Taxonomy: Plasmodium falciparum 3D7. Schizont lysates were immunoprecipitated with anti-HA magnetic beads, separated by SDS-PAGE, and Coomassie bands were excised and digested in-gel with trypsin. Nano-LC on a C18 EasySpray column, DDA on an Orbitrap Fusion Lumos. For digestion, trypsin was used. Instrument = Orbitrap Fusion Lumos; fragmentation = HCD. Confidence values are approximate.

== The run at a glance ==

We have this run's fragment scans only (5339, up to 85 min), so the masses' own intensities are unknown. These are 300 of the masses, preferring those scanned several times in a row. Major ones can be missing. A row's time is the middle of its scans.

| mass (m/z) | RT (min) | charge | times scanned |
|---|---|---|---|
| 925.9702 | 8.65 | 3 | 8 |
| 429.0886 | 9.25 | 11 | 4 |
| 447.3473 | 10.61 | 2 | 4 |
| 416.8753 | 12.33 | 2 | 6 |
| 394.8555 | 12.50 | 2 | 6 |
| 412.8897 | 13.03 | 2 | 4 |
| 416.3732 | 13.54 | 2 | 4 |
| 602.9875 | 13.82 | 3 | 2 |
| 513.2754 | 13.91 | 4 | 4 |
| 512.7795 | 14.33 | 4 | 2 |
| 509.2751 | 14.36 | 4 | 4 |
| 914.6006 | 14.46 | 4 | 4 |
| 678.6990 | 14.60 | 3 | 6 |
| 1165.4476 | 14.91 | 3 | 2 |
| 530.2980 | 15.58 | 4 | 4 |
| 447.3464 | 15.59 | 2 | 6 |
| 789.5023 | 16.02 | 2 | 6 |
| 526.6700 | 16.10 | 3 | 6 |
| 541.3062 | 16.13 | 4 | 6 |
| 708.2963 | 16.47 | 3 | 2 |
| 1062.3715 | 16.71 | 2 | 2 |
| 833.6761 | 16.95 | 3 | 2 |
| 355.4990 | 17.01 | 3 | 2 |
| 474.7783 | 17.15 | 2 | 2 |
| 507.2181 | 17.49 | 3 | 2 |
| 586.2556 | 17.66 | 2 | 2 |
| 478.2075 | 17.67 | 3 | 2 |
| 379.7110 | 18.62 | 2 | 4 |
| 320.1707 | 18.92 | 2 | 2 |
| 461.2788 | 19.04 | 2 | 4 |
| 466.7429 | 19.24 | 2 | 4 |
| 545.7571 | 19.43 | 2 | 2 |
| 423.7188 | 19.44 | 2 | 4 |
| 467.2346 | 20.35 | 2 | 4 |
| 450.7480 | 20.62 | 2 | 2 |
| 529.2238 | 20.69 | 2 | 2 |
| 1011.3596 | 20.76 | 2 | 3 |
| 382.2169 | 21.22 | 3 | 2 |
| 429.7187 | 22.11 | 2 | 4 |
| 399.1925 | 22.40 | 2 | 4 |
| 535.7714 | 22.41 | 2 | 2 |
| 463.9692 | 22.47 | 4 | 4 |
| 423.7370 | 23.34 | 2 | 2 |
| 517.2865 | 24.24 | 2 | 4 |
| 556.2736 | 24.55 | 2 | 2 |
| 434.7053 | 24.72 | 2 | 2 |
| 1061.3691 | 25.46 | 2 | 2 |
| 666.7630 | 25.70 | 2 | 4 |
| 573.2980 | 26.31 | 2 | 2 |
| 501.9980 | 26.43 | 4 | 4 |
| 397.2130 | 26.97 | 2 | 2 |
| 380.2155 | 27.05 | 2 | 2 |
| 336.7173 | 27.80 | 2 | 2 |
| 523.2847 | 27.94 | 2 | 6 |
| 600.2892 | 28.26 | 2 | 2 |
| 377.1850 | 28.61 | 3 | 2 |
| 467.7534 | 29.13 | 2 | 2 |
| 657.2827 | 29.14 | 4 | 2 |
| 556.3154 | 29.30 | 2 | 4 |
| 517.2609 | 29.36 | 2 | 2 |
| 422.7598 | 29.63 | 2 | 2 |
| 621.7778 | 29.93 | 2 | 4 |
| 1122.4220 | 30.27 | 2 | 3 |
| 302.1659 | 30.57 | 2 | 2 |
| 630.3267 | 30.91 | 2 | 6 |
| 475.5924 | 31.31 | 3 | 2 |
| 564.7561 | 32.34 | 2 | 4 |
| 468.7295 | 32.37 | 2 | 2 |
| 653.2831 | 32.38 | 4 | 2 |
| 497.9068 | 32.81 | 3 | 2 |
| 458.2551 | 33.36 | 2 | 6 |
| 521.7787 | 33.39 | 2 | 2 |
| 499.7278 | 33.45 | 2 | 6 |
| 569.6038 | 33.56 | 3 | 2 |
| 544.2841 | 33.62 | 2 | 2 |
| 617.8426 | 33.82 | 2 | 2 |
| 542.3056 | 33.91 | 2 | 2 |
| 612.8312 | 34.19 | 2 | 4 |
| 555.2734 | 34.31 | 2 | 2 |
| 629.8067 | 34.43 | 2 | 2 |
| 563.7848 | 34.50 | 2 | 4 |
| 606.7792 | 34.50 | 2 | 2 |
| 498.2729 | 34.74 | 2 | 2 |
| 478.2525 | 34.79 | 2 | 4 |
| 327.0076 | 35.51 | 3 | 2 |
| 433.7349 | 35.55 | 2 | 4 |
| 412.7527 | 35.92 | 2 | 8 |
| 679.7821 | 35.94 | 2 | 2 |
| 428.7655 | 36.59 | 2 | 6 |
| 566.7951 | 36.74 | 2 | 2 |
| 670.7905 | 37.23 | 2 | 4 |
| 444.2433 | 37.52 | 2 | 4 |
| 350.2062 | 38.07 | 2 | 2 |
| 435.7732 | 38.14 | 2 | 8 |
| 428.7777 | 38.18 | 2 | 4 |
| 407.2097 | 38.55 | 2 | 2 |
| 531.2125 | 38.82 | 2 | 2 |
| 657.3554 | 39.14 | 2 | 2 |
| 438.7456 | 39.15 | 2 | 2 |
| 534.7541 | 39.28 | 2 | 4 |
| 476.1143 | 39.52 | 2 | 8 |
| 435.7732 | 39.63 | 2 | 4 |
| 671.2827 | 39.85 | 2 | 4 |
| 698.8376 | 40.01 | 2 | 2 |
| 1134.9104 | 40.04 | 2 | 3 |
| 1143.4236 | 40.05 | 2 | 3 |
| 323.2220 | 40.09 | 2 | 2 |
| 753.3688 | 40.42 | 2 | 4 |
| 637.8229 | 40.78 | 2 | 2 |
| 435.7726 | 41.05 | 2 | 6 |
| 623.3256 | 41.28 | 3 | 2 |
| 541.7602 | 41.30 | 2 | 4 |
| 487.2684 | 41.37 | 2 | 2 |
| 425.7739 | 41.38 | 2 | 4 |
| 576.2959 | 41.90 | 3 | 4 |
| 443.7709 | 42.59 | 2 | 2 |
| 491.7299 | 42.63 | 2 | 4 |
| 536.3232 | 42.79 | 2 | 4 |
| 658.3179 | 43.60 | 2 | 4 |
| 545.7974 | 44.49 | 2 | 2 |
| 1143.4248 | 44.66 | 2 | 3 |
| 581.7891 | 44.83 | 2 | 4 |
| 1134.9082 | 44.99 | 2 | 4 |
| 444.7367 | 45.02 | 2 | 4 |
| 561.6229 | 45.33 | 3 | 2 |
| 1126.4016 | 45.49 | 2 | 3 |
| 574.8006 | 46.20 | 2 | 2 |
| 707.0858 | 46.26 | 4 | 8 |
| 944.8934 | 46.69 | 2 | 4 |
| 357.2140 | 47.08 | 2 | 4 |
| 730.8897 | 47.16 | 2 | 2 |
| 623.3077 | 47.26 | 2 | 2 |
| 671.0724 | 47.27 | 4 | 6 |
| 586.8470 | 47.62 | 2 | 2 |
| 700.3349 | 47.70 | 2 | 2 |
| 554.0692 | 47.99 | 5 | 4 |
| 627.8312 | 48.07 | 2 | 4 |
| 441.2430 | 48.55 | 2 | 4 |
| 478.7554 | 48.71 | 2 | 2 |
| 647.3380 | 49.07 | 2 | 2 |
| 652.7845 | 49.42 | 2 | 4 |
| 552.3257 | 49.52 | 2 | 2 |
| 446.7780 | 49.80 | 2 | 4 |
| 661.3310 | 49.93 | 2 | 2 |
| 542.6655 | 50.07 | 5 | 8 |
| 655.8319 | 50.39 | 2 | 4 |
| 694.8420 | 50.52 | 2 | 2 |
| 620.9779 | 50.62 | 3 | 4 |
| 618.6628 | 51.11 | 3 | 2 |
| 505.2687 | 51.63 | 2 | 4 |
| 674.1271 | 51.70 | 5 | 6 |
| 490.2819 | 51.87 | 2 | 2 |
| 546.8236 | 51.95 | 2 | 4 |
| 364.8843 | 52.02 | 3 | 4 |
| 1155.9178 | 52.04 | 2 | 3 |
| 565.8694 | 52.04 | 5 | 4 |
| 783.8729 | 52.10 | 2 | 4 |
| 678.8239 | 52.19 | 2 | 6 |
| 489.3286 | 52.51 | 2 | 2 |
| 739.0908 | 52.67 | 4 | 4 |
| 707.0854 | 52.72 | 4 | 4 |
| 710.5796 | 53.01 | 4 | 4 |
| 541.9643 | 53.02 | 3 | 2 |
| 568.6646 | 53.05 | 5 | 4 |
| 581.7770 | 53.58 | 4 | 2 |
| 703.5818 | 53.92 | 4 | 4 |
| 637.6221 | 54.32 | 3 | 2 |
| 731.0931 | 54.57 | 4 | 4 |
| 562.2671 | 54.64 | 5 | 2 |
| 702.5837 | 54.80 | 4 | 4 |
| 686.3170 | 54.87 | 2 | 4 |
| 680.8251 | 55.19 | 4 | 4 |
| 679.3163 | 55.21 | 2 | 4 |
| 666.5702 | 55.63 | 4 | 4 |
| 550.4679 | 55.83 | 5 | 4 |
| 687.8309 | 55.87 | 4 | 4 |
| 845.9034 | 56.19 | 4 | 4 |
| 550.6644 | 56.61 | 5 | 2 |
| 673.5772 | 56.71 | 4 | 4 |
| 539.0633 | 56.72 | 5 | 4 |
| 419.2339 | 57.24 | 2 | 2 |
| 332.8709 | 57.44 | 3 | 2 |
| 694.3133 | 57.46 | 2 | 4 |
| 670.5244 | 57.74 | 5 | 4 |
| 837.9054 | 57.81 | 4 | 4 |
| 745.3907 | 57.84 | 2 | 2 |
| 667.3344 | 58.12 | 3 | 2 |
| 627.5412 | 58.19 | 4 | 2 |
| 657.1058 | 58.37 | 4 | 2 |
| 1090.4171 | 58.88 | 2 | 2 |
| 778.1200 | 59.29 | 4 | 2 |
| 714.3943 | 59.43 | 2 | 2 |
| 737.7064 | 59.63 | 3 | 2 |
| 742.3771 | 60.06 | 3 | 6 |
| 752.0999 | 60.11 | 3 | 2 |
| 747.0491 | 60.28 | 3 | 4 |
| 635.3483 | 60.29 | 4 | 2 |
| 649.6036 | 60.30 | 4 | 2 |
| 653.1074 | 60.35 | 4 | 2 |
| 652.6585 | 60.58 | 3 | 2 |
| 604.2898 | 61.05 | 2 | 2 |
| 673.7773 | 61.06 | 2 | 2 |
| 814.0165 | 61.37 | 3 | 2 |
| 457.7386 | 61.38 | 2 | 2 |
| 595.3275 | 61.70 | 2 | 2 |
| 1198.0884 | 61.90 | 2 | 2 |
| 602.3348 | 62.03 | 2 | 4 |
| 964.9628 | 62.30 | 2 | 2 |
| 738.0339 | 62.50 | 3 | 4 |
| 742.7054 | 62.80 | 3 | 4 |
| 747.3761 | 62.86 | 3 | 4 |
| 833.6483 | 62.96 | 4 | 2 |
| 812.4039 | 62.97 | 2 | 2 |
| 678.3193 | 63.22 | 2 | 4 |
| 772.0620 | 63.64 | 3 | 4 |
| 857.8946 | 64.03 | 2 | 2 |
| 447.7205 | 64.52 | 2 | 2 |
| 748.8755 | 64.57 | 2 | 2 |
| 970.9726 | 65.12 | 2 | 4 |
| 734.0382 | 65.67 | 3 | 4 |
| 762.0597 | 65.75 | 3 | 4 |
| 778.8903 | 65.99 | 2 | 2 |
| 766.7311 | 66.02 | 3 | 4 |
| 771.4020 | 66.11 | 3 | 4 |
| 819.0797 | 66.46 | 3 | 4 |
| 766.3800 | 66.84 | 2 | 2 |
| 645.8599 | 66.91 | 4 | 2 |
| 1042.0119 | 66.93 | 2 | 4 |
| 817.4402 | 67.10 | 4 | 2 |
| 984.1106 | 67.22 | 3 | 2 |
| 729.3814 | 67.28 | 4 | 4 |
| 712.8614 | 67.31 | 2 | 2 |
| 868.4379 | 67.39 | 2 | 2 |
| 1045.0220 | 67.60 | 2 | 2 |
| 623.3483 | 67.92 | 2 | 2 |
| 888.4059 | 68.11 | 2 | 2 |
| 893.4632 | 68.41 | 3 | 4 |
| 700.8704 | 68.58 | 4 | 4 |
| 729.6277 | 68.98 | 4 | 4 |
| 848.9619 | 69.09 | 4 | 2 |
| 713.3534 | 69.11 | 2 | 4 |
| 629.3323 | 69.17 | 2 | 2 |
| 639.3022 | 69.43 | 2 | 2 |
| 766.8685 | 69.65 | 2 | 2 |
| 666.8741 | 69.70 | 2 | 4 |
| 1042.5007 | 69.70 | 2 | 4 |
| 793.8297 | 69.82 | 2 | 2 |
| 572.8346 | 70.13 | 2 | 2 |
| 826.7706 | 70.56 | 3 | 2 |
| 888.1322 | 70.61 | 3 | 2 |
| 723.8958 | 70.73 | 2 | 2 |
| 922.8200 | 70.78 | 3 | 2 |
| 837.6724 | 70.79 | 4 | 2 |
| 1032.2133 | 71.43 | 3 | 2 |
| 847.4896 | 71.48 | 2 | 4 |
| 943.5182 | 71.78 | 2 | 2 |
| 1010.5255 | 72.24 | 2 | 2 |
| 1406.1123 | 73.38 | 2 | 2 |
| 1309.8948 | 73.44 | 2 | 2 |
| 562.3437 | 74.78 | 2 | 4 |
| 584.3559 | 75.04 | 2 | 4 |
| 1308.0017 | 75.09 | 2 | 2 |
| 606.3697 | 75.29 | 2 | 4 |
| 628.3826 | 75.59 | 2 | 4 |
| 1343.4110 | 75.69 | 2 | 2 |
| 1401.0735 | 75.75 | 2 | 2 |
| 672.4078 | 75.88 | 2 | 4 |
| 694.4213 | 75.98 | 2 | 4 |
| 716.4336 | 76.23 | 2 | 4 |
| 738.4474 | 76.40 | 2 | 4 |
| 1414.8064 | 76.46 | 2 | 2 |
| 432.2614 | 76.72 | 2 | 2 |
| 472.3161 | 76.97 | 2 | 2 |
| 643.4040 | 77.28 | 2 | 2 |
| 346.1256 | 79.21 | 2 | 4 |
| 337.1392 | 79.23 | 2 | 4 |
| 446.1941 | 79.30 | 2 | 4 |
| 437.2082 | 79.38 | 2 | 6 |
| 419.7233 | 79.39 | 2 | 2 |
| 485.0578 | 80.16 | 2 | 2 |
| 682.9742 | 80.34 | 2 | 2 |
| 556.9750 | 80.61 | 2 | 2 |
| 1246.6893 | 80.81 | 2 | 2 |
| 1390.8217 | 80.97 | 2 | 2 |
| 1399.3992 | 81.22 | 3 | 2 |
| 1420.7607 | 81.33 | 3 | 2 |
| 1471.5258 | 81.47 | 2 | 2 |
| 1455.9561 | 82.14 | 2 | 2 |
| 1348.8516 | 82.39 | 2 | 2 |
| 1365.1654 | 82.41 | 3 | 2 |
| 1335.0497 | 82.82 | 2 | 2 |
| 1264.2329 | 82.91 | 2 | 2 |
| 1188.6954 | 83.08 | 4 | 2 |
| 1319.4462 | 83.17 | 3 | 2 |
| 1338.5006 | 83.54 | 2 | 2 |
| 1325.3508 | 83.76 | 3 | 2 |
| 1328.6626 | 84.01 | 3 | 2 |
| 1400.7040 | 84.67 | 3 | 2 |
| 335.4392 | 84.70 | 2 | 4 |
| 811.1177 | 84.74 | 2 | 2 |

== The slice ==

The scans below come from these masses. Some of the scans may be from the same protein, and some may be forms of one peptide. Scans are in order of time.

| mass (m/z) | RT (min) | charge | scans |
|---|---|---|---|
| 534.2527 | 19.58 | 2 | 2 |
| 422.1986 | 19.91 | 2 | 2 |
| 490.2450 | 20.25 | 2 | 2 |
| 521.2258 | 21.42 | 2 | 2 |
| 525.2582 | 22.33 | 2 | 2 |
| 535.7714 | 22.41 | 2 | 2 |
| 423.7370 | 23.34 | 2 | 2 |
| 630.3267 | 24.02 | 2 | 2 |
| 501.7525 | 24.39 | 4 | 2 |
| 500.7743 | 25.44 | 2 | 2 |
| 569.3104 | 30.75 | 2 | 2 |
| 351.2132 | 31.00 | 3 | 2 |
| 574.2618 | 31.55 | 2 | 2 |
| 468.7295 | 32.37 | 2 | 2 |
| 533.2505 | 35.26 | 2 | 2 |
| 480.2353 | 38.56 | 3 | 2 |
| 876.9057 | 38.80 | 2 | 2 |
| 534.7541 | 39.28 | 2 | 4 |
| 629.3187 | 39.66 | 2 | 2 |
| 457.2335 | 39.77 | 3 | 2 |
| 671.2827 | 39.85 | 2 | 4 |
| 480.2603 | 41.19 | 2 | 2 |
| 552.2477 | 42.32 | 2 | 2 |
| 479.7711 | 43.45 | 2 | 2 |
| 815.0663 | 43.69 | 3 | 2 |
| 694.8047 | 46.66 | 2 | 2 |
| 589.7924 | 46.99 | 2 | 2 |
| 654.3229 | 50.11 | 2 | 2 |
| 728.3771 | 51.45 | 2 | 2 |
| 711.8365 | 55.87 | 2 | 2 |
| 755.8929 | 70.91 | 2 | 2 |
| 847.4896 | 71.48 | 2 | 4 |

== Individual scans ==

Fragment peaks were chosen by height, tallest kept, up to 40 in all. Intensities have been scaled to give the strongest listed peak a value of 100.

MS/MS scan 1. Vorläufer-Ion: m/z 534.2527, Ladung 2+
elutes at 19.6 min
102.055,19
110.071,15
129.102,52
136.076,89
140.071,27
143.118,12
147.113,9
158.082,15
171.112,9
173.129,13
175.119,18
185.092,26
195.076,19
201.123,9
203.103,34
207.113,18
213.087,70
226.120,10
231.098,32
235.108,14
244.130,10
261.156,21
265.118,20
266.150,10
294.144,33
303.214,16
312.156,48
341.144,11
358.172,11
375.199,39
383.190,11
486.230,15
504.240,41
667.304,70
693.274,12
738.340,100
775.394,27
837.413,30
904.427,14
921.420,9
Best match: ETVAYENNK [almost certain]
Protein: Ring-infected erythrocyte surface antigen (PF3D7_1149200, Q8IHN1)
Matched peaks:
ion	m/z
y6	738.340
Y immonium	136.076
y5	667.304
b2-H2O	213.087
y1-H2O	129.102
b3-H2O	312.156
y4	504.240
y3	375.199
a2	203.103
b2	231.098
y7	837.413
y2	261.156
a1	102.055
internal AY-CO	207.113
y4-H2O	486.230
internal AY	235.108
internal TV-CO	173.129
internal VA-CO	143.118
y3-NH3	358.172
b4-H2O	383.190
y2-NH3	244.130
y1	147.113
internal VA	171.112
internal TV	201.123

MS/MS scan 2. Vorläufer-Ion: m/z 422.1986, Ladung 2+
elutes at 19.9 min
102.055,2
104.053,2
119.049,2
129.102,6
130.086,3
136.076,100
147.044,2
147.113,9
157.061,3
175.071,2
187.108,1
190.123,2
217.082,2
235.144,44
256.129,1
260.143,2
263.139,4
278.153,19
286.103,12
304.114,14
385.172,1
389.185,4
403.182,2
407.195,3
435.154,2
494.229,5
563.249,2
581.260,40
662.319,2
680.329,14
Best match: YVSSEMK [almost certain]
Protein: Serine-repeat antigen protein 6 (SERA6, Q9TY96)
Matched peaks:
ion	m/z
Y immonium	136.076
a2	235.144
y5	581.260
y2	278.153
internal SSE	304.114
y6	680.329
internal SSE-H2O	286.103
y1	147.113
y1-H2O	129.102
y4	494.229
y3-H2O	389.185
b2	263.139
y3	407.195
y1-NH3	130.086
internal SS-H2O	157.061
internal SS	175.071
E immonium	102.055
y5-H2O	563.249
y2-H2O	260.143
M immonium	104.053
internal SE	217.082
internal VSSE	403.182
y6-H2O	662.319
internal SSEM	435.154
internal VS	187.108

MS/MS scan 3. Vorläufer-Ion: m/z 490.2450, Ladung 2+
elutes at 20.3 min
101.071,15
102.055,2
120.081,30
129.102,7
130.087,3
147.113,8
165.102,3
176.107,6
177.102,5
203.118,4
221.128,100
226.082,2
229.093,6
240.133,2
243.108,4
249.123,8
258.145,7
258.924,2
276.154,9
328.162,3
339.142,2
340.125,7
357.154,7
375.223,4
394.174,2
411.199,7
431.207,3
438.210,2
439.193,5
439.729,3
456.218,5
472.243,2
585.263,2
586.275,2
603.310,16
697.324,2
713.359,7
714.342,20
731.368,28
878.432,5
Best match: TFQNNVEK [almost certain]
Protein: Eukaryotic translation initiation factor 3 subunit C (PF3D7_1206200, Q8I5Y3)
Matched peaks:
ion	m/z
a2	221.128
F immonium	120.081
y6	731.368
y6-NH3	714.342
y5	603.310
Q immonium	101.071
y2	276.154
b2	249.123
y1	147.113
internal QNN	357.154
y1-H2O	129.102
y2-H2O	258.145
y6-H2O	713.359
internal NN	229.093
internal QNNV	456.218
y7	878.432
y3	375.223
internal QN	243.108
y1-NH3	130.087
y7-NH3++	431.207
internal NNV	328.162
y4-NH3	472.243
E immonium	102.055

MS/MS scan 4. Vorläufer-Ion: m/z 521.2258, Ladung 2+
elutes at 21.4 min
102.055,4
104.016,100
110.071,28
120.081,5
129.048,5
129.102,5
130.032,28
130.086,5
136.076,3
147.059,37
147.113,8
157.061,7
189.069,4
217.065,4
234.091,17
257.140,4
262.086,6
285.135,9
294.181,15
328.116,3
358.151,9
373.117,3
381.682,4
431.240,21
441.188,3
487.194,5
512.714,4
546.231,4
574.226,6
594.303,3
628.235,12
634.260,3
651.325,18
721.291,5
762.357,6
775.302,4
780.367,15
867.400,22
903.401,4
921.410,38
Best match: C[Propionamide]SEGYHFK [highly likely]
Protein: Serine-repeat antigen protein 6 (SERA6, Q9TY96)
Matched peaks:
ion	m/z
a1	147.059
H immonium	110.071
y7	867.400
y3	431.240
y5	651.325
a2	234.091
y2	294.181
y6	780.367
internal GYH	358.151
internal HF	285.135
y1	147.113
y6-H2O	762.357
b2	262.086
internal EGYH	487.194
y1-H2O	129.102
y1-NH3	130.086
F immonium	120.081
precursor-NH3++	512.714
E immonium	102.055
y6-H2O++	381.682
internal HF-CO	257.140
b3-H2O	373.117
y4	594.303
Y immonium	136.076

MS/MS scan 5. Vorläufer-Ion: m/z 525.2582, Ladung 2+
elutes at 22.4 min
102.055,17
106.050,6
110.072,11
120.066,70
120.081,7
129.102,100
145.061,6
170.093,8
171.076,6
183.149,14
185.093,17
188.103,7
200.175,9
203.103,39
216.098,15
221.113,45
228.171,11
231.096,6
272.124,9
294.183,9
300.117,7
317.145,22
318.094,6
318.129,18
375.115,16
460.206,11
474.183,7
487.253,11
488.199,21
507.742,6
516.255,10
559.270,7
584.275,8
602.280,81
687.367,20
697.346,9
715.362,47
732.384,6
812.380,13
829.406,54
Best match: KVGSDDLNTT [almost certain]
Protein: Serine-repeat antigen protein 6 (SERA6, Q9TY96)
Matched peaks:
ion	m/z
b6	602.280
y1	120.066
b8	829.406
b7	715.362
y2	221.113
y2-H2O	203.103
y3-H2O	317.145
a7	687.367
y3-NH3	318.129
y1-H2O	102.055
internal GSDD	375.115
internal NT	216.098
b8-NH3	812.380
b2	228.171
b5	487.253
precursor-H2O++	516.255
a2	200.175
b7-H2O	697.346
internal NT-CO	188.103
internal GS	145.061
internal SDD	318.094

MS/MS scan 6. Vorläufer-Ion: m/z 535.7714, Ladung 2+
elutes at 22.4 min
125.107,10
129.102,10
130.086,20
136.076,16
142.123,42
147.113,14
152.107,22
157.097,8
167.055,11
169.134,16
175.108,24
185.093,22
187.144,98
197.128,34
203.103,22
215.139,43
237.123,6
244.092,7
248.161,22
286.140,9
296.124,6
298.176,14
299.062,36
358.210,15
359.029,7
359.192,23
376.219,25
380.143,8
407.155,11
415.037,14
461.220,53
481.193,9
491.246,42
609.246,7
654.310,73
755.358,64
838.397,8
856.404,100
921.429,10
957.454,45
Best match: LTTTYDQTK [almost certain]
Protein: Ring-exported protein 1 (PF3D7_0935900, Q8I2G1)
Matched peaks:
ion	m/z
y7	856.404
a2	187.144
y5	654.310
y6	755.358
y8	957.454
b2	215.139
y4	491.246
b2-H2O	197.128
y3	376.219
internal TT-CO	175.108
y3-NH3	359.192
internal TT-H2O	185.093
internal TT	203.103
y2	248.161
y1-NH3	130.086
Y immonium	136.076
y3-H2O	358.210
b3-H2O	298.176
y1	147.113
internal YDQ	407.155
y1-H2O	129.102
internal TTYD	481.193
y7-H2O	838.397
internal TYD	380.143
internal DQ	244.092
y4-H2O++	237.123

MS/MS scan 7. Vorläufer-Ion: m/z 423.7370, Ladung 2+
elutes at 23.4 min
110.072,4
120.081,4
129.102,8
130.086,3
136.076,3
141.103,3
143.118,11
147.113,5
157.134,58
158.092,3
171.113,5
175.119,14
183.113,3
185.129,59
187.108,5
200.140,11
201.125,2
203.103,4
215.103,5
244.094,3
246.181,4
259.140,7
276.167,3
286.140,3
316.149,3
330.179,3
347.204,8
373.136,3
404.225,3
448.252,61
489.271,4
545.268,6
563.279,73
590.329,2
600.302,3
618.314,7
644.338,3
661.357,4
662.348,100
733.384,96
Best match: IAVDTATR [almost certain]
Protein: Rhoptry neck protein 5 (PF3D7_0817700, C0H4V4)
Matched peaks:
ion	m/z
y6	662.348
y7	733.384
y5	563.279
y4	448.252
b2	185.129
a2	157.134
y1	175.119
internal AV-CO	143.118
y3	347.204
y2-NH3	259.140
y5-H2O	545.268
internal AV	171.113
internal VD	215.103
internal VD-CO	187.108
y3-NH3	330.179
y1-NH3	158.092
y6-H2O	644.338
y2	276.167
internal AVD	286.140
internal VDT	316.149

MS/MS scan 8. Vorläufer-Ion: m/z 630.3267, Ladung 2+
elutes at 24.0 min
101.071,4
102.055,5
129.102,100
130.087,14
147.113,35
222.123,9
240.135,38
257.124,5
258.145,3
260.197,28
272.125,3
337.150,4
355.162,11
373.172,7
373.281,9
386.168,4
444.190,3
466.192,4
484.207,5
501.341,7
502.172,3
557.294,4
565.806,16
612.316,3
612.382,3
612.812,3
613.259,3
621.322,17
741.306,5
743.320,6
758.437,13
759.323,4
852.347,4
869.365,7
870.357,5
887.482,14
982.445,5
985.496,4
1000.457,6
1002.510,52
Best match: EKDEEQQILK [almost certain]
Protein: Ring-exported protein 1 (PF3D7_0935900, Q8I2G1)
Matched peaks:
ion	m/z
y1-H2O	129.102
y8	1002.510
b2-H2O	240.135
y1	147.113
y2	260.197
precursor-H2O++	621.322
y9++	565.806
y1-NH3	130.087
y7	887.482
y6	758.437
b3-H2O	355.162
y3	373.281
b7-H2O	869.365
y4	501.341
b3	373.172
b8	1000.457
b4-H2O	484.207
b8-H2O	982.445
b6-H2O	741.306
internal QQ	257.124
a1	102.055
b6	759.323
Q immonium	101.071
y9-NH3++	557.294
internal EQQ	386.168
b2	258.145
b7++	444.190

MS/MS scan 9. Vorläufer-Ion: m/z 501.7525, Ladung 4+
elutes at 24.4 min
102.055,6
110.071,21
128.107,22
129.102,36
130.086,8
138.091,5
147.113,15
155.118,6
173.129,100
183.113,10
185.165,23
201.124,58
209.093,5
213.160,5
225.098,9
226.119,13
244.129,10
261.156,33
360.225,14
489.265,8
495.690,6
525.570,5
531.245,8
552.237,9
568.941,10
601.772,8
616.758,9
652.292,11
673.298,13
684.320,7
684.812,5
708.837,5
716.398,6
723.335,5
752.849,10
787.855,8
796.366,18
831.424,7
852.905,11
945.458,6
Best match: unknown

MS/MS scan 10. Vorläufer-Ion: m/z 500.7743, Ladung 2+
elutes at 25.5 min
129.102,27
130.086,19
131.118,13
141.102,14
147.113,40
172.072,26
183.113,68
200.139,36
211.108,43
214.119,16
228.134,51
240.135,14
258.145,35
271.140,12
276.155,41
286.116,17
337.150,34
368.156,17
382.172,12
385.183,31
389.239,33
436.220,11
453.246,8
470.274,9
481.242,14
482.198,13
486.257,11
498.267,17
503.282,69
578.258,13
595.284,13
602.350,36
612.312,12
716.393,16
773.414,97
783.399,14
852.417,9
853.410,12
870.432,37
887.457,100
Best match: LNGNVNIEK [almost certain]
Protein: Serine-repeat antigen protein 6 (SERA6, Q9TY96)
Matched peaks:
ion	m/z
y8	887.457
y7	773.414
y4	503.282
b2	228.134
b2-NH3	211.108
y2	276.155
y1	147.113
y8-NH3	870.432
a2	200.139
y5	602.350
y2-H2O	258.145
y3	389.239
internal NGNV	385.183
y1-H2O	129.102
internal NG	172.072
y1-NH3	130.086
b5	498.267
internal NGN	286.116
y6	716.393
internal NV	214.119
b5-NH3	481.242
b6-NH3	595.284
b6	612.312
b4-NH3	382.172
internal GNV	271.140
y4-NH3	486.257
a5	470.274

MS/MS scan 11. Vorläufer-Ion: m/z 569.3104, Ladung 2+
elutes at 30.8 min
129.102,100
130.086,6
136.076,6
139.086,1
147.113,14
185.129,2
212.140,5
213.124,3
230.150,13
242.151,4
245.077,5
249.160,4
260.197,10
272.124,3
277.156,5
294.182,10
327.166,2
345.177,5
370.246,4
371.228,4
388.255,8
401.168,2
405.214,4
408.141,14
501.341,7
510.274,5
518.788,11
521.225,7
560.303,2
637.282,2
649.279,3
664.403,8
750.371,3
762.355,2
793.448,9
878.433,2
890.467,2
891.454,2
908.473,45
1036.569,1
Best match: TKDEYLQLK [almost certain]
Protein: Ring-exported protein 1 (PF3D7_0935900, Q8I2G1)
Matched peaks:
ion	m/z
y1-H2O	129.102
y7	908.473
internal DEY	408.141
y1	147.113
b2	230.150
y8++	518.788
y2	260.197
y6	793.448
y3	388.255
y5	664.403
internal DEYL	521.225
y4	501.341
Y immonium	136.076
y1-NH3	130.086
internal DE	245.077
b3	345.177
internal YL	277.156
b2-H2O	212.140
y8-NH3++	510.274
y3-H2O	370.246
internal LQ	242.151
y3-NH3	371.228
internal YL-CO	249.160
internal YLQ	405.214
b2-NH3	213.124
b6	750.371
y7-NH3	891.454
b5	637.282
b7	878.433
y7-H2O	890.467
b3-H2O	327.166
precursor-H2O++	560.303
y8	1036.569

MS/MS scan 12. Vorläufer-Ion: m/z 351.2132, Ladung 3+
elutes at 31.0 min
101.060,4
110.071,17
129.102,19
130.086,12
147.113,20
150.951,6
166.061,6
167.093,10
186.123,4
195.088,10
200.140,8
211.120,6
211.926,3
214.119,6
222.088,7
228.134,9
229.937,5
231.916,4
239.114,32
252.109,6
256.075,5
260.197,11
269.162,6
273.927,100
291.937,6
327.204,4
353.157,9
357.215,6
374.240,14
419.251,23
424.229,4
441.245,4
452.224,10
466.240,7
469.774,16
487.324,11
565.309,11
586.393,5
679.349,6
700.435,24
Best match: ITHNVLNLK [almost certain]
Protein: Serine-repeat antigen protein 6 (SERA6, Q9TY96)
Matched peaks:
ion	m/z
y6	700.435
y7++	419.251
y1	147.113
y1-H2O	129.102
H immonium	110.071
y8++	469.774
y3	374.240
y1-NH3	130.086
y2	260.197
b5	565.309
y4	487.324
internal THNV	452.224
internal THN	353.157
b4	466.240
y3-NH3	357.215
y5	586.393
internal NVL	327.204
internal NVLN	441.245

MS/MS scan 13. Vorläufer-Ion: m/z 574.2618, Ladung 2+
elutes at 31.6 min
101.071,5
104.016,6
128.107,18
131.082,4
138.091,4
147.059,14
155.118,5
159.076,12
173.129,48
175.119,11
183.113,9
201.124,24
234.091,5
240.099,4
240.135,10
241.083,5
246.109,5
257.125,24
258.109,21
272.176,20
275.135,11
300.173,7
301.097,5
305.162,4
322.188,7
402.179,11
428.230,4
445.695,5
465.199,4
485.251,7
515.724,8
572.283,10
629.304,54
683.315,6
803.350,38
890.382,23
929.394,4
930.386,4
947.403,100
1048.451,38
Best match: VTGSC[Propionamide]GSYFR [highly likely]
Protein: Serine-repeat antigen protein 6 (SERA6, Q9TY96)
Matched peaks:
ion	m/z
y8	947.403
y5	629.304
a2	173.129
y6	803.350
y9	1048.451
b2	201.124
y7	890.382
internal TG	159.076
y1	175.119
y6++	402.179
b3-H2O	240.135
y4	572.283
b2-H2O	183.113
y9-H2O++	515.724
y3	485.251
y2	322.188
internal TGS	246.109
y7++	445.695
internal TG-CO	131.082
y8-H2O	929.394
y8-H2O++	465.199
y2-NH3	305.162

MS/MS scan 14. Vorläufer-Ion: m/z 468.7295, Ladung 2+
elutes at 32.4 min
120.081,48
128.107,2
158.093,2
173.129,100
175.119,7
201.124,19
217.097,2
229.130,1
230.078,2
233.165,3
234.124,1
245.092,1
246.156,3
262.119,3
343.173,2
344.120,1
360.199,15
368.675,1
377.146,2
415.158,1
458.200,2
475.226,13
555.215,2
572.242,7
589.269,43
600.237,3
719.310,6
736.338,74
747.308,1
Best match: SLFNDNAR [almost certain]
Protein: Serine-repeat antigen protein 6 (SERA6, Q9TY96)
Matched peaks:
ion	m/z
a2	173.129
y6	736.338
F immonium	120.081
y5	589.269
b2	201.124
y3	360.199
y4	475.226
y5-NH3	572.242
y1	175.119
y6-NH3	719.310
y2	246.156
internal FN	262.119
y3-NH3	343.173
internal FND	377.146
internal ND	230.078
y4-NH3	458.200
y1-NH3	158.093
y2-NH3	229.130
internal FN-CO	234.124
y6++	368.675
internal NDNA	415.158
internal NDN	344.120

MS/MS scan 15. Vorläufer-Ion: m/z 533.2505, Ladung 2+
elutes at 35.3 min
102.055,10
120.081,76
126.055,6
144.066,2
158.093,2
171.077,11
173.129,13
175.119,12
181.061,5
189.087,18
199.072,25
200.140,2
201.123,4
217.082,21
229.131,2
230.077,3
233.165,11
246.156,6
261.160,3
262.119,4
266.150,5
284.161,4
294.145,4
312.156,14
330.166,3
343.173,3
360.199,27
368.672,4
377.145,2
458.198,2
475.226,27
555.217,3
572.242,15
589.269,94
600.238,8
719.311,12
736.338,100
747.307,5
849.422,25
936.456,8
Relative to scan 14, this peptide measures about 129.04 Da heavier. The peaks in common include that scan's y1, y2, y3, y4, y5, y6 and y6++. Moved by the same mass: that scan's b2 to 330.166 (b3 here).
Best match: ESLFNDNAR [almost certain]
Protein: Serine-repeat antigen protein 6 (SERA6, Q9TY96)
Matched peaks:
ion	m/z
y6	736.338
y5	589.269
F immonium	120.081
y3	360.199
y4	475.226
b2-H2O	199.072
y7	849.422
b2	217.082
a2	189.087
y5-NH3	572.242
b3-H2O	312.156
internal SL-CO	173.129
y6-NH3	719.311
y1	175.119
internal LF-CO	233.165
a1	102.055
y8	936.456
y2	246.156
internal FN	262.119
internal SL	201.123
y6++	368.672
y3-NH3	343.173
b3	330.166
internal ND	230.077
internal LF	261.160
y4-NH3	458.198
y1-NH3	158.093
y2-NH3	229.131
internal FND	377.145

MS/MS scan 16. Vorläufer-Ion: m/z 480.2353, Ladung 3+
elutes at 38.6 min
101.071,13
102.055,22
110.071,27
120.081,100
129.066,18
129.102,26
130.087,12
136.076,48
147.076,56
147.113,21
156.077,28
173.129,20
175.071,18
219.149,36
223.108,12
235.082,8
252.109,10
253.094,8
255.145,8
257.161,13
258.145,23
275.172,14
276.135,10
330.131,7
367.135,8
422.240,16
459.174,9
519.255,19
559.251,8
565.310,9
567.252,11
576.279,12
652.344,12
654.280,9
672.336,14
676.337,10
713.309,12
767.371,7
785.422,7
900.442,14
Best match: SSINHDISYFQK [almost certain]
Protein: Rhoptry neck protein 5 (PF3D7_0817700, C0H4V4)
Matched peaks:
ion	m/z
F immonium	120.081
a2	147.076
Y immonium	136.076
H immonium	110.071
y1-H2O	129.102
y2-NH3	258.145
y1	147.113
y8++	519.255
b2	175.071
y3	422.240
y7	900.442
y5	672.336
y2	275.172
Q immonium	101.071
y2-H2O	257.161
y9++	576.279
y1-NH3	130.087
internal NH	252.109
y11++	676.337
internal FQ	276.135
b6	654.280
internal HD	253.094
internal NHD	367.135
y6	785.422
b7	767.371

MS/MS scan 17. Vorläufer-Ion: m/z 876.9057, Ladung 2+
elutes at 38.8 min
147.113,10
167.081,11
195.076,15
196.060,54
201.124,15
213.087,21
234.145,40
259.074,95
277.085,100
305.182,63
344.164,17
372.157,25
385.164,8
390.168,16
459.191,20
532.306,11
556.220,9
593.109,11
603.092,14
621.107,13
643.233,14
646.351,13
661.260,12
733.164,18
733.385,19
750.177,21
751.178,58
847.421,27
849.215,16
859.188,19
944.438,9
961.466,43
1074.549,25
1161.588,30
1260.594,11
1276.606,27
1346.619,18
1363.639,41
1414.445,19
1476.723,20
Best match: EM[Oxidation]LSDSLNNSNNIASK [almost certain]
Protein: Eukaryotic translation initiation factor 3 subunit C (PF3D7_1206200, Q8I5Y3)
Matched peaks:
ion	m/z
b2	277.085
b2-H2O	259.074
y3	305.182
y9	961.466
y13	1363.639
y2	234.145
y11	1161.588
y12	1276.606
y8	847.421
y10	1074.549
b3-H2O	372.157
b2-CH4SO	213.087
y14	1476.723
b4-H2O	459.191
y7	733.385
y13-NH3	1346.619
b3	390.168
internal LS	201.124
y6	646.351
y5	532.306
y1	147.113
y9-NH3	944.438

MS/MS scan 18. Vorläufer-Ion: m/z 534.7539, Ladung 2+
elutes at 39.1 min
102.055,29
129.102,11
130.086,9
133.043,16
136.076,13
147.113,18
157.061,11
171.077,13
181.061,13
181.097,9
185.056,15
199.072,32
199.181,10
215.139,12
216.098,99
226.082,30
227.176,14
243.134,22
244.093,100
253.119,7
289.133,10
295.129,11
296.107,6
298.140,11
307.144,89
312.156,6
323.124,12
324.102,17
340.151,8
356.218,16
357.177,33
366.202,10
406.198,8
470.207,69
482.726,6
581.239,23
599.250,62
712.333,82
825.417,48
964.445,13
Best match: NELLEYC[Carbamidomethyl]K [almost certain]
Protein: Serine-repeat antigen protein 6 (SERA6, Q9TY96)
Matched peaks:
ion	m/z
b2	244.093
a2	216.098
y2	307.144
y5	712.333
y3	470.207
y4	599.250
y6	825.417
b3	357.177
b2-H2O	226.082
E immonium	102.055
y4-H2O	581.239
internal EL	243.134
y1	147.113
internal YC[Carbamidomethyl]	324.102
internal ELL	356.218
C(cam) immonium	133.043
internal LL	227.176
Y immonium	136.076
internal EL-CO	215.139
y1-H2O	129.102
internal LL-CO	199.181
y2-H2O	289.133
y1-NH3	130.086
b3-NH3	340.151
internal LEY	406.198
internal YC[Carbamidomethyl]-CO	296.107

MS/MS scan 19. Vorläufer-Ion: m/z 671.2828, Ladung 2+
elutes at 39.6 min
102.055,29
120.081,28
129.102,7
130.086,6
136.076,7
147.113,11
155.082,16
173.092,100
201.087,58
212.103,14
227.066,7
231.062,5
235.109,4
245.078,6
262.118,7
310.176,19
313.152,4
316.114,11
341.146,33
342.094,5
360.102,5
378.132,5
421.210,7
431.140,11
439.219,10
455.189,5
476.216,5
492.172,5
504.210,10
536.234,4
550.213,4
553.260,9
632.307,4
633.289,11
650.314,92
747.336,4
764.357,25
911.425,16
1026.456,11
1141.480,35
Best match: AQ[Deamidated]DDFNPNEYK [almost certain]
Protein: Serine-repeat antigen protein 6 (SERA6, Q9TY96)
Matched peaks:
ion	m/z
a2	173.092
y5	650.314
b2	201.087
y9	1141.480
internal PNE	341.146
E immonium	102.055
F immonium	120.081
y6	764.357
y2	310.176
y7	911.425
internal NP	212.103
y8	1026.456
b3	316.114
y1	147.113
b4	431.140
y5-NH3	633.289
y3	439.219
internal PNEY	504.210
y4	553.260
Y immonium	136.076
y1-H2O	129.102
y3-H2O	421.210
internal FN	262.118
internal Q[Deamidated]D	245.078
y1-NH3	130.086
internal DDFN	492.172
internal NPNE	455.189
internal DD	231.062
internal Q[Deamidated]DD	360.102
internal DDF	378.132
y5-H2O	632.307
y4-NH3	536.234
y6-NH3	747.336

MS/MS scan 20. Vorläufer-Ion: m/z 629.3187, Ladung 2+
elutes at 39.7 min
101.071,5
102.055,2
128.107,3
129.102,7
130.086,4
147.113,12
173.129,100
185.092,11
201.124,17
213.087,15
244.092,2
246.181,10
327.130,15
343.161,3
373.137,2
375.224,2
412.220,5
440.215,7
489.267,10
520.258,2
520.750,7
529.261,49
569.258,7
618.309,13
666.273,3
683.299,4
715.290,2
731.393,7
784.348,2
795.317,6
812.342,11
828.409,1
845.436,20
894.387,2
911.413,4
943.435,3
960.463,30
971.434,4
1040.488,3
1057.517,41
Best match: TVPDNLENEVK [almost certain]
Protein: Serine-repeat antigen protein 6 (SERA6, Q9TY96)
Matched peaks:
ion	m/z
a2	173.129
y9++	529.261
y9	1057.517
y8	960.463
y7	845.436
b2	201.124
internal PDN	327.130
internal PD	213.087
y5	618.309
y1	147.113
internal PD-CO	185.092
y4	489.267
y2	246.181
y9-NH3++	520.750
y6	731.393
y1-H2O	129.102
internal PDNLE	569.258
internal PDNL	440.215
y1-NH3	130.086
internal PDNLEN	683.299
y8-NH3	943.435
y9-NH3	1040.488
internal DNL	343.161
y9-H2O++	520.258
y3	375.224
internal EN	244.092
internal ENE	373.137
E immonium	102.055
y7-NH3	828.409

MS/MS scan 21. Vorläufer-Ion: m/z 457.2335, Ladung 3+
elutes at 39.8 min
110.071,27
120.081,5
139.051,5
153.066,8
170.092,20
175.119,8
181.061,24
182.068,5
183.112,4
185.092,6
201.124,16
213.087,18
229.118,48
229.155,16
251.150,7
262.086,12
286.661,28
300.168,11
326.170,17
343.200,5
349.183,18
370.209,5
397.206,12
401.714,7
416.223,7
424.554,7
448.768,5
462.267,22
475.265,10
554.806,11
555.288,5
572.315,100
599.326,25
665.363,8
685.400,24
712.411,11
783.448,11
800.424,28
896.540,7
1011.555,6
Best match: NM[Oxidation]PDLAIHISSR [almost certain]
Protein: Eukaryotic translation initiation factor 3 subunit C (PF3D7_1206200, Q8I5Y3)
Matched peaks:
ion	m/z
H immonium	110.071
y5	599.326
y4	462.267
y3	349.183
internal PDL	326.170
b2	262.086
internal PDLA	397.206
y7	783.448
y5++	300.168
y6	712.411
y10++	554.806
y1	175.119
y8	896.540
y9	1011.555
y10+++	370.209
y8++	448.768

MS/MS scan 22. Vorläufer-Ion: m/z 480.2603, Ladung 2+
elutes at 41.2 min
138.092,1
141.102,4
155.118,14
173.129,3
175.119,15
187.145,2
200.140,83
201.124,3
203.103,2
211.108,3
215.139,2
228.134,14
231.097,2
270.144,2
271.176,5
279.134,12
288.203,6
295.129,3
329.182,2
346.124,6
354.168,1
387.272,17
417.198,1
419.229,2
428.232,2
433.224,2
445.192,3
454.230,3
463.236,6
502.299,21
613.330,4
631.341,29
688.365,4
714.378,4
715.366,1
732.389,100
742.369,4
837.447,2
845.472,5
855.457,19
Best match: NLTEDVIR [almost certain]
Protein: Eukaryotic translation initiation factor 3 subunit C (PF3D7_1206200, Q8I5Y3)
Matched peaks:
ion	m/z
y6	732.389
a2	200.140
y5	631.341
y4	502.299
y3	387.272
y1	175.119
b2	228.134
y2	288.203
internal TED	346.124
y7	845.472
y2-NH3	271.176
y5-H2O	613.330
y6-H2O	714.378
internal TEDV	445.192
b2-NH3	211.108
internal LT-CO	187.145
internal TE-CO	203.103
b3	329.182
internal TE	231.097
internal LT	215.139
y6-NH3	715.366

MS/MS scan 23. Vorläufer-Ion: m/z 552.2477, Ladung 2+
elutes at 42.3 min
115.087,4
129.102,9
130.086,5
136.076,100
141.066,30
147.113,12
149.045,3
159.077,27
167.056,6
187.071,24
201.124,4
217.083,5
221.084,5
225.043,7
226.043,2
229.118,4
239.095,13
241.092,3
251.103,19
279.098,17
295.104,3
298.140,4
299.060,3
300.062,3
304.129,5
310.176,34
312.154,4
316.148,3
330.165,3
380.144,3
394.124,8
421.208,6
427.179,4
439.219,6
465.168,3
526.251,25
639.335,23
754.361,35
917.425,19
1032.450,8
Best match: ADYDLSEYK [almost certain]
Protein: Rhoptry neck protein 5 (PF3D7_0817700, C0H4V4)
Matched peaks:
ion	m/z
Y immonium	136.076
y6	754.361
y2	310.176
a2	159.077
y4	526.251
b2	187.071
y5	639.335
y7	917.425
internal DY-CO	251.103
internal DY	279.098
y1	147.113
y1-H2O	129.102
y8	1032.450
internal DYD	394.124
y3	439.219
y3-H2O	421.208
y1-NH3	130.086
internal SE	217.083
internal DL	229.118
internal LS	201.124
internal DLS-H2O	298.140
internal LSE-H2O	312.154
internal LSE	330.165
internal SEY	380.144
internal DLS	316.148

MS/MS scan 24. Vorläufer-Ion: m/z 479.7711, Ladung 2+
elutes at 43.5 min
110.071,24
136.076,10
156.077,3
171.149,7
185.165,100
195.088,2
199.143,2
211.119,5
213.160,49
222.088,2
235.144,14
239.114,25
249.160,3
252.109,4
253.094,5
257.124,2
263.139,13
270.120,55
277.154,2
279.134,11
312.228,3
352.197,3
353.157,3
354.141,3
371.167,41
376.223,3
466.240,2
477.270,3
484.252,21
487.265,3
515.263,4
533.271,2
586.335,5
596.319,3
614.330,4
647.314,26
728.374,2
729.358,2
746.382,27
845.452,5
Best match: LVVYITHN [almost certain]
Protein: Serine-repeat antigen protein 6 (SERA6, Q9TY96)
Matched peaks:
ion	m/z
a2	185.165
y2	270.120
b2	213.160
y3	371.167
y6	746.382
y5	647.314
internal TH	239.114
H immonium	110.071
y4	484.252
internal VY-CO	235.144
internal VY	263.139
Y immonium	136.076
internal VV-CO	171.149
internal TH-CO	211.119
y7	845.452
y2-NH3	253.094
internal YITH	515.263
y2-H2O	252.109
internal VYI	376.223
y3-NH3	354.141
b3	312.228
internal ITH	352.197
internal VYIT	477.270
y3-H2O	353.157
internal YI-CO	249.160
internal VV	199.143
y6-NH3	729.358
internal YI	277.154
y4-H2O	466.240
y6-H2O	728.374

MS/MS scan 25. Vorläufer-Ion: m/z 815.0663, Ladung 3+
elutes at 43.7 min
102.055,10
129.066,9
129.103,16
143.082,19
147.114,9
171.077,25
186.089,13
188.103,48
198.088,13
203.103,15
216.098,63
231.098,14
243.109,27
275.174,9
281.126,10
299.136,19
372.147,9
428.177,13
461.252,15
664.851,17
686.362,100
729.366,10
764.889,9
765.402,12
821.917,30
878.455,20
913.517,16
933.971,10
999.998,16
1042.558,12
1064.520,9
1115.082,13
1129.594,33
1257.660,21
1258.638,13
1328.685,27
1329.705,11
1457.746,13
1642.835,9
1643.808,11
Best match: NTTENQLNAEAQSEVKPQWQK [almost certain]
Protein: Ring-exported protein 1 (PF3D7_0935900, Q8I2G1)
Matched peaks:
ion	m/z
y5	686.362
b2	216.098
a2	188.103
y9	1129.594
y14++	821.917
internal NQ	243.109
y11	1328.685
y10	1257.660
y15++	878.455
b3-H2O	299.136
y11++	664.851
y1-H2O	129.103
y7	913.517
y3	461.252
internal TT	203.103
internal TE	231.098
b4-H2O	428.177
y12	1457.746
b2-H2O	198.088
internal NA	186.089
y8	1042.558
y12++	729.366
E immonium	102.055
y16-NH3++	933.971
y1	147.114
y13++	764.889
y2	275.174
y14	1642.835

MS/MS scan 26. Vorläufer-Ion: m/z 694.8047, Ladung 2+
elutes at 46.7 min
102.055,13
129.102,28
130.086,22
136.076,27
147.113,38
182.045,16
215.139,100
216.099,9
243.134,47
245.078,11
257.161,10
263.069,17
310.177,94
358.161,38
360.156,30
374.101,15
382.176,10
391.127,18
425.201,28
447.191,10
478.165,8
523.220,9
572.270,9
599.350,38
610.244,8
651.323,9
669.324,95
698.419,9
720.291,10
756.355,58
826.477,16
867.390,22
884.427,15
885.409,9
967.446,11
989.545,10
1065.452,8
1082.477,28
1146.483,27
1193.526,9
Best match: LEDM[Oxidation]QSPFDYK [almost certain]
Protein: Ring-exported protein 1 (PF3D7_0935900, Q8I2G1)
Matched peaks:
ion	m/z
a2	215.139
y5	669.324
y2	310.177
y6	756.355
b2	243.134
b3	358.161
y1	147.113
internal PFD	360.156
y3	425.201
y9-CH4SO	1082.477
y1-H2O	129.102
y9	1146.483
Y immonium	136.076
y1-NH3	130.086
y7-NH3	867.390
internal DM[Oxidation]Q	391.127
internal DM[Oxidation]	263.069
y7	884.427
E immonium	102.055
internal ED	245.078
internal SPFD	447.191
b6	720.291
y4	572.270
internal PFDY	523.220
internal QS	216.099
y5-H2O	651.323

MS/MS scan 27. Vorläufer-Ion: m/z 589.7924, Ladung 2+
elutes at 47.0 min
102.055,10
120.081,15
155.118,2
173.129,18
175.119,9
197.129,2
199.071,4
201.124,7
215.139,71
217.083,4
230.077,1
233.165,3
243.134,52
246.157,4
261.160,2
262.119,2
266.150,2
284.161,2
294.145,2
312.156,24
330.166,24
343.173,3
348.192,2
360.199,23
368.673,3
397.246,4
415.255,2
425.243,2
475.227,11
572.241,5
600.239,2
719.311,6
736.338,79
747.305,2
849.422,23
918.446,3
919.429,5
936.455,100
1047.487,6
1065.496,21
Against scan 15, this peptide measures about 113.08 Da heavier. The peaks in common include that scan's y1, y2, y3, y4, y6, y6++, y7 and y8. Shifted by that mass: scan 15's b2 to 330.166 (b3 here).
Best match: LESLFNDNAR [almost certain]
Protein: Serine-repeat antigen protein 6 (SERA6, Q9TY96)
Matched peaks:
ion	m/z
y8	936.455
y6	736.338
a2	215.139
b2	243.134
b3-H2O	312.156
b3	330.166
y3	360.199
y7	849.422
y9	1065.496
internal SL-CO	173.129
F immonium	120.081
y4	475.227
E immonium	102.055
y1	175.119
internal SL	201.124
y9-H2O	1047.487
y6-NH3	719.311
y5-NH3	572.241
y8-NH3	919.429
internal ES	217.083
internal ES-H2O	199.071
y2	246.157
y8-H2O	918.446
y6++	368.673
internal LF-CO	233.165
y3-NH3	343.173
internal FN	262.119
internal LF	261.160
b4-H2O	425.243
internal SLF	348.192
internal ND	230.077

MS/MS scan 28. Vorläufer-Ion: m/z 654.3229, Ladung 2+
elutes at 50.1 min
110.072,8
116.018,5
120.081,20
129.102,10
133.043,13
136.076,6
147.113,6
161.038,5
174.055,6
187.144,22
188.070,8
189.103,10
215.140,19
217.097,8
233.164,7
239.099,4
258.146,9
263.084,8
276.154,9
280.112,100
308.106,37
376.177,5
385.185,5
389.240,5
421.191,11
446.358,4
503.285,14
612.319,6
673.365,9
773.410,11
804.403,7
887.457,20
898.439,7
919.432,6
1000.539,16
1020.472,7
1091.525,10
Compared with scan 10, the neutral mass is about 307.10 Da heavier. The peaks in common include scan 10's y1, y2, y3, y4, y7 and y8.
Best match: C[Carbamidomethyl]FLNGNVNIEK [almost certain]
Protein: Serine-repeat antigen protein 6 (SERA6, Q9TY96)
Matched peaks:
ion	m/z
a2	280.112
b2	308.106
y8	887.457
F immonium	120.081
y9	1000.539
y4	503.285
a1	133.043
b3	421.191
y7	773.410
y1-H2O	129.102
y2	276.154
y2-H2O	258.146
y1	147.113
y3	389.240
internal NGNV	385.185

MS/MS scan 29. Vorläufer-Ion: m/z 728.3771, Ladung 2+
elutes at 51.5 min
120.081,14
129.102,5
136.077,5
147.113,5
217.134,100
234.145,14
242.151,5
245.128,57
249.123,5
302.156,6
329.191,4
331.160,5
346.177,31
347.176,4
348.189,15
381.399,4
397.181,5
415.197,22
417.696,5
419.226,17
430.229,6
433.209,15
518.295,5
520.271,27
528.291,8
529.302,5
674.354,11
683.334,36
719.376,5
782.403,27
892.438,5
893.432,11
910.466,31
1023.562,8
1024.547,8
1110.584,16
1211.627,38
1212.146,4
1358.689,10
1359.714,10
Best match: PFTSIQVYTANSK [almost certain]
Protein: Serine-repeat antigen protein 6 (SERA6, Q9TY96)
Matched peaks:
ion	m/z
a2	217.134
b2	245.128
y11	1211.627
y6	683.334
y8	910.466
b3	346.177
y5	520.271
y7	782.403
b4-H2O	415.197
y4	419.226
y10	1110.584
b4	433.209
y3	348.189
F immonium	120.081
y2	234.145
y8-NH3	893.432
b6	674.354
y12	1358.689
b5-H2O	528.291
y9	1023.562
internal TSIQ	430.229
y1	147.113
y1-H2O	129.102
internal FT	249.123
precursor-H2O++	719.376
Y immonium	136.077
y3-NH3	331.160
y8-H2O	892.438
internal IQ	242.151

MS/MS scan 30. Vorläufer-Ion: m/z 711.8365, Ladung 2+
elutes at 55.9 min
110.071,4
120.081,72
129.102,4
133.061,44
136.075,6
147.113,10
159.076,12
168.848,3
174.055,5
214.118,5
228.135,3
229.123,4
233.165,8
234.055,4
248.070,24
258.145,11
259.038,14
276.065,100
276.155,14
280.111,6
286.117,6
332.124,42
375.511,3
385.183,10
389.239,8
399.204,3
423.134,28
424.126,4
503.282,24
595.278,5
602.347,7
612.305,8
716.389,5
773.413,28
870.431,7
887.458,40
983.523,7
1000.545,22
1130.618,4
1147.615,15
Relative to scan 28, this peptide measures about 115.03 Da heavier. Recurring here: scan 28's y1, y2, y3, y4, y7, y8 and y9. Moved by the same mass: that scan's b2 to 423.134 (b3 here).
Best match: DC[Carbamidomethyl]FLNGNVNIEK [almost certain]
Protein: Serine-repeat antigen protein 6 (SERA6, Q9TY96)
Matched peaks:
ion	m/z
b2	276.065
F immonium	120.081
y8	887.458
b3	423.134
y7	773.413
y4	503.282
a2	248.070
y9	1000.545
y10	1147.615
y2	276.155
y2-H2O	258.145
y1	147.113
internal NGNV	385.183
y3	389.239
y5	602.347
y8-NH3	870.431
y9-NH3	983.523
internal NV	214.118
y6	716.389
y1-H2O	129.102
internal LN	228.135

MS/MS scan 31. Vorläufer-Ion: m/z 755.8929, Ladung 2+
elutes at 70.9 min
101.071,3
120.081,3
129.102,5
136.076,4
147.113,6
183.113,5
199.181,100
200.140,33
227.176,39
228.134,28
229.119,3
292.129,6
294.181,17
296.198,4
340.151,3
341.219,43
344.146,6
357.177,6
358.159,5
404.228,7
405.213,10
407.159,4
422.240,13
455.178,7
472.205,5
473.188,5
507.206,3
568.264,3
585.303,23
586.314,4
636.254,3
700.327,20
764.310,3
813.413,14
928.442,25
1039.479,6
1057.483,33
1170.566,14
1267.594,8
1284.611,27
Best match: LINLEDLDYQFK [almost certain]
Protein: Serine-repeat antigen protein 6 (SERA6, Q9TY96)
Matched peaks:
ion	m/z
a2	199.181
b3	341.219
b2	227.176
y8	1057.483
internal IN-CO	200.140
internal IN	228.134
y10	1284.611
y7	928.442
y4	585.303
y5	700.327
y2	294.181
y6	813.413
y9	1170.566
y3	422.240
y3-NH3	405.213
y10-NH3	1267.594
y3-H2O	404.228
internal YQ	292.129
y1	147.113
internal DLD	344.146
internal NLE	357.177
y8-H2O	1039.479
internal EDLD	473.188
internal NLED	472.205
y1-H2O	129.102
internal LED	358.159
internal DYQ	407.159
Y immonium	136.076
F immonium	120.081
internal DL	229.119
Q immonium	101.071
internal LED-H2O	340.151
internal DLDY	507.206

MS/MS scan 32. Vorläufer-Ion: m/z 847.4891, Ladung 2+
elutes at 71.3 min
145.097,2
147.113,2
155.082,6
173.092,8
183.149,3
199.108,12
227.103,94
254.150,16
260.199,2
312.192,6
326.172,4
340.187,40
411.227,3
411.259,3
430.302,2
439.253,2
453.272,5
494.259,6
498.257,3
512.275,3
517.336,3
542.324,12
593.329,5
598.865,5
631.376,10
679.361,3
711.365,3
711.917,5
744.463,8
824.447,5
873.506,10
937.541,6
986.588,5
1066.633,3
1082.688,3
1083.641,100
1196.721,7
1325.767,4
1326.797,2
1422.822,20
Best match: ATVPEIPIQ[Deamidated]INSGLLK [almost certain]
Protein: Serine-repeat antigen protein 6 (SERA6, Q9TY96)
Matched peaks:
ion	m/z
y10	1083.641
internal PE	227.103
internal PEI	340.187
y13	1422.822
b3-H2O	254.150
internal PE-CO	199.108
y10++	542.324
y6	631.376
y8	873.506
b2	173.092
y7	744.463
y11	1196.721
b2-H2O	155.082
y13++	711.917
y11++	598.865
y9	986.588
internal EIPI	453.272
b6-H2O	593.329
internal VPE	326.172
y12	1325.767
y5	517.336
internal PEIPIQ[Deamidated]	679.361
b5	498.257
y1	147.113
y4	430.302
internal VPEI	439.253
a2	145.097
y2	260.199

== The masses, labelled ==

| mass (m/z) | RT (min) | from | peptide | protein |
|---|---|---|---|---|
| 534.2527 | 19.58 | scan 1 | ETVAYENNK | Ring-infected erythrocyte surface antigen (Q8IHN1) |
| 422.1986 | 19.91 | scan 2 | YVSSEMK | SERA6 |
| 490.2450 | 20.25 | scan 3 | TFQNNVEK | Eukaryotic translation initiation factor 3 subunit C (Q8I5Y3) |
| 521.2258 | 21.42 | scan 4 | C[Propionamide]SEGYHFK | SERA6 |
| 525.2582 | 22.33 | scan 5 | KVGSDDLNTT | SERA6 |
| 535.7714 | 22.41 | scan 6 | LTTTYDQTK | Ring-exported protein 1 (Q8I2G1) |
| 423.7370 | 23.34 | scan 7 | IAVDTATR | Rhoptry neck protein 5 (C0H4V4) |
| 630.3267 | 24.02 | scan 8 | EKDEEQQILK | Ring-exported protein 1 (Q8I2G1) |
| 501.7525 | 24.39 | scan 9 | unassigned | - |
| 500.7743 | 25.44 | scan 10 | LNGNVNIEK | SERA6 |
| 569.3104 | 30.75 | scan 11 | TKDEYLQLK | Ring-exported protein 1 (Q8I2G1) |
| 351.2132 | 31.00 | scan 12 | ITHNVLNLK | SERA6 |
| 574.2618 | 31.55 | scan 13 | VTGSC[Propionamide]GSYFR | SERA6 |
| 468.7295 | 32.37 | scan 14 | SLFNDNAR | SERA6 |
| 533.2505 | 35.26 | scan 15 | ESLFNDNAR | SERA6 |
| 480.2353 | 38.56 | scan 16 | SSINHDISYFQK | Rhoptry neck protein 5 (C0H4V4) |
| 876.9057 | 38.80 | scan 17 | EM[Oxidation]LSDSLNNSNNIASK | Eukaryotic translation initiation factor 3 subunit C (Q8I5Y3) |
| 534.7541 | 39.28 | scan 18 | NELLEYC[Carbamidomethyl]K | SERA6 |
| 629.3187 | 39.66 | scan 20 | TVPDNLENEVK | SERA6 |
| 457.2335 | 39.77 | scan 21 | NM[Oxidation]PDLAIHISSR | Eukaryotic translation initiation factor 3 subunit C (Q8I5Y3) |
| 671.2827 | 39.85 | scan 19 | AQ[Deamidated]DDFNPNEYK | SERA6 |
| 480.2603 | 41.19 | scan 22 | NLTEDVIR | Eukaryotic translation initiation factor 3 subunit C (Q8I5Y3) |
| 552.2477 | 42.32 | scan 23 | ADYDLSEYK | Rhoptry neck protein 5 (C0H4V4) |
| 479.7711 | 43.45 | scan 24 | LVVYITHN | SERA6 |
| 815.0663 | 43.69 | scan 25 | NTTENQLNAEAQSEVKPQWQK | Ring-exported protein 1 (Q8I2G1) |
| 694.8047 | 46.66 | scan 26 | LEDM[Oxidation]QSPFDYK | Ring-exported protein 1 (Q8I2G1) |
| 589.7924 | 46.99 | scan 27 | LESLFNDNAR | SERA6 |
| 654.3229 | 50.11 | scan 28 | C[Carbamidomethyl]FLNGNVNIEK | SERA6 |
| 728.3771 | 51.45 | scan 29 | PFTSIQVYTANSK | SERA6 |
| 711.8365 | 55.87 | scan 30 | DC[Carbamidomethyl]FLNGNVNIEK | SERA6 |
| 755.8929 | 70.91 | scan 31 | LINLEDLDYQFK | SERA6 |
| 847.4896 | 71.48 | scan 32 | ATVPEIPIQ[Deamidated]INSGLLK | SERA6 |

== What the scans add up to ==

- Scans 2, 4, 5, 10, 12, 13, 14, 15, 18, 19, 20, 24, 27, 28, 29, 30, 31 and 32: 18 peptides of Serine-repeat antigen protein 6 (SERA6, Q9TY96). These scans cover residues 67-76, 81-91, 164-179, 186-195, 215-224, 237-257, 285-297, 322-333, 353-359, 369-379 and 405-424 of its 1031 residues.
- Scans 3, 17, 21 and 22: 4 peptides of Eukaryotic translation initiation factor 3 subunit C (PF3D7_1206200, Q8I5Y3). These scans cover residues 122-129, 346-353, 519-530 and 555-570 of its 984 residues.
- Scans 6, 8, 11, 25 and 26: 5 peptides of Ring-exported protein 1 (PF3D7_0935900, Q8I2G1). These scans cover residues 21-31, 270-279, 307-315, 381-389 and 598-618 of its 713 residues.
- Scans 7, 16 and 23: 3 peptides of Rhoptry neck protein 5 (PF3D7_0817700, C0H4V4). These scans cover residues 276-287, 348-356 and 769-776 of its 1156 residues.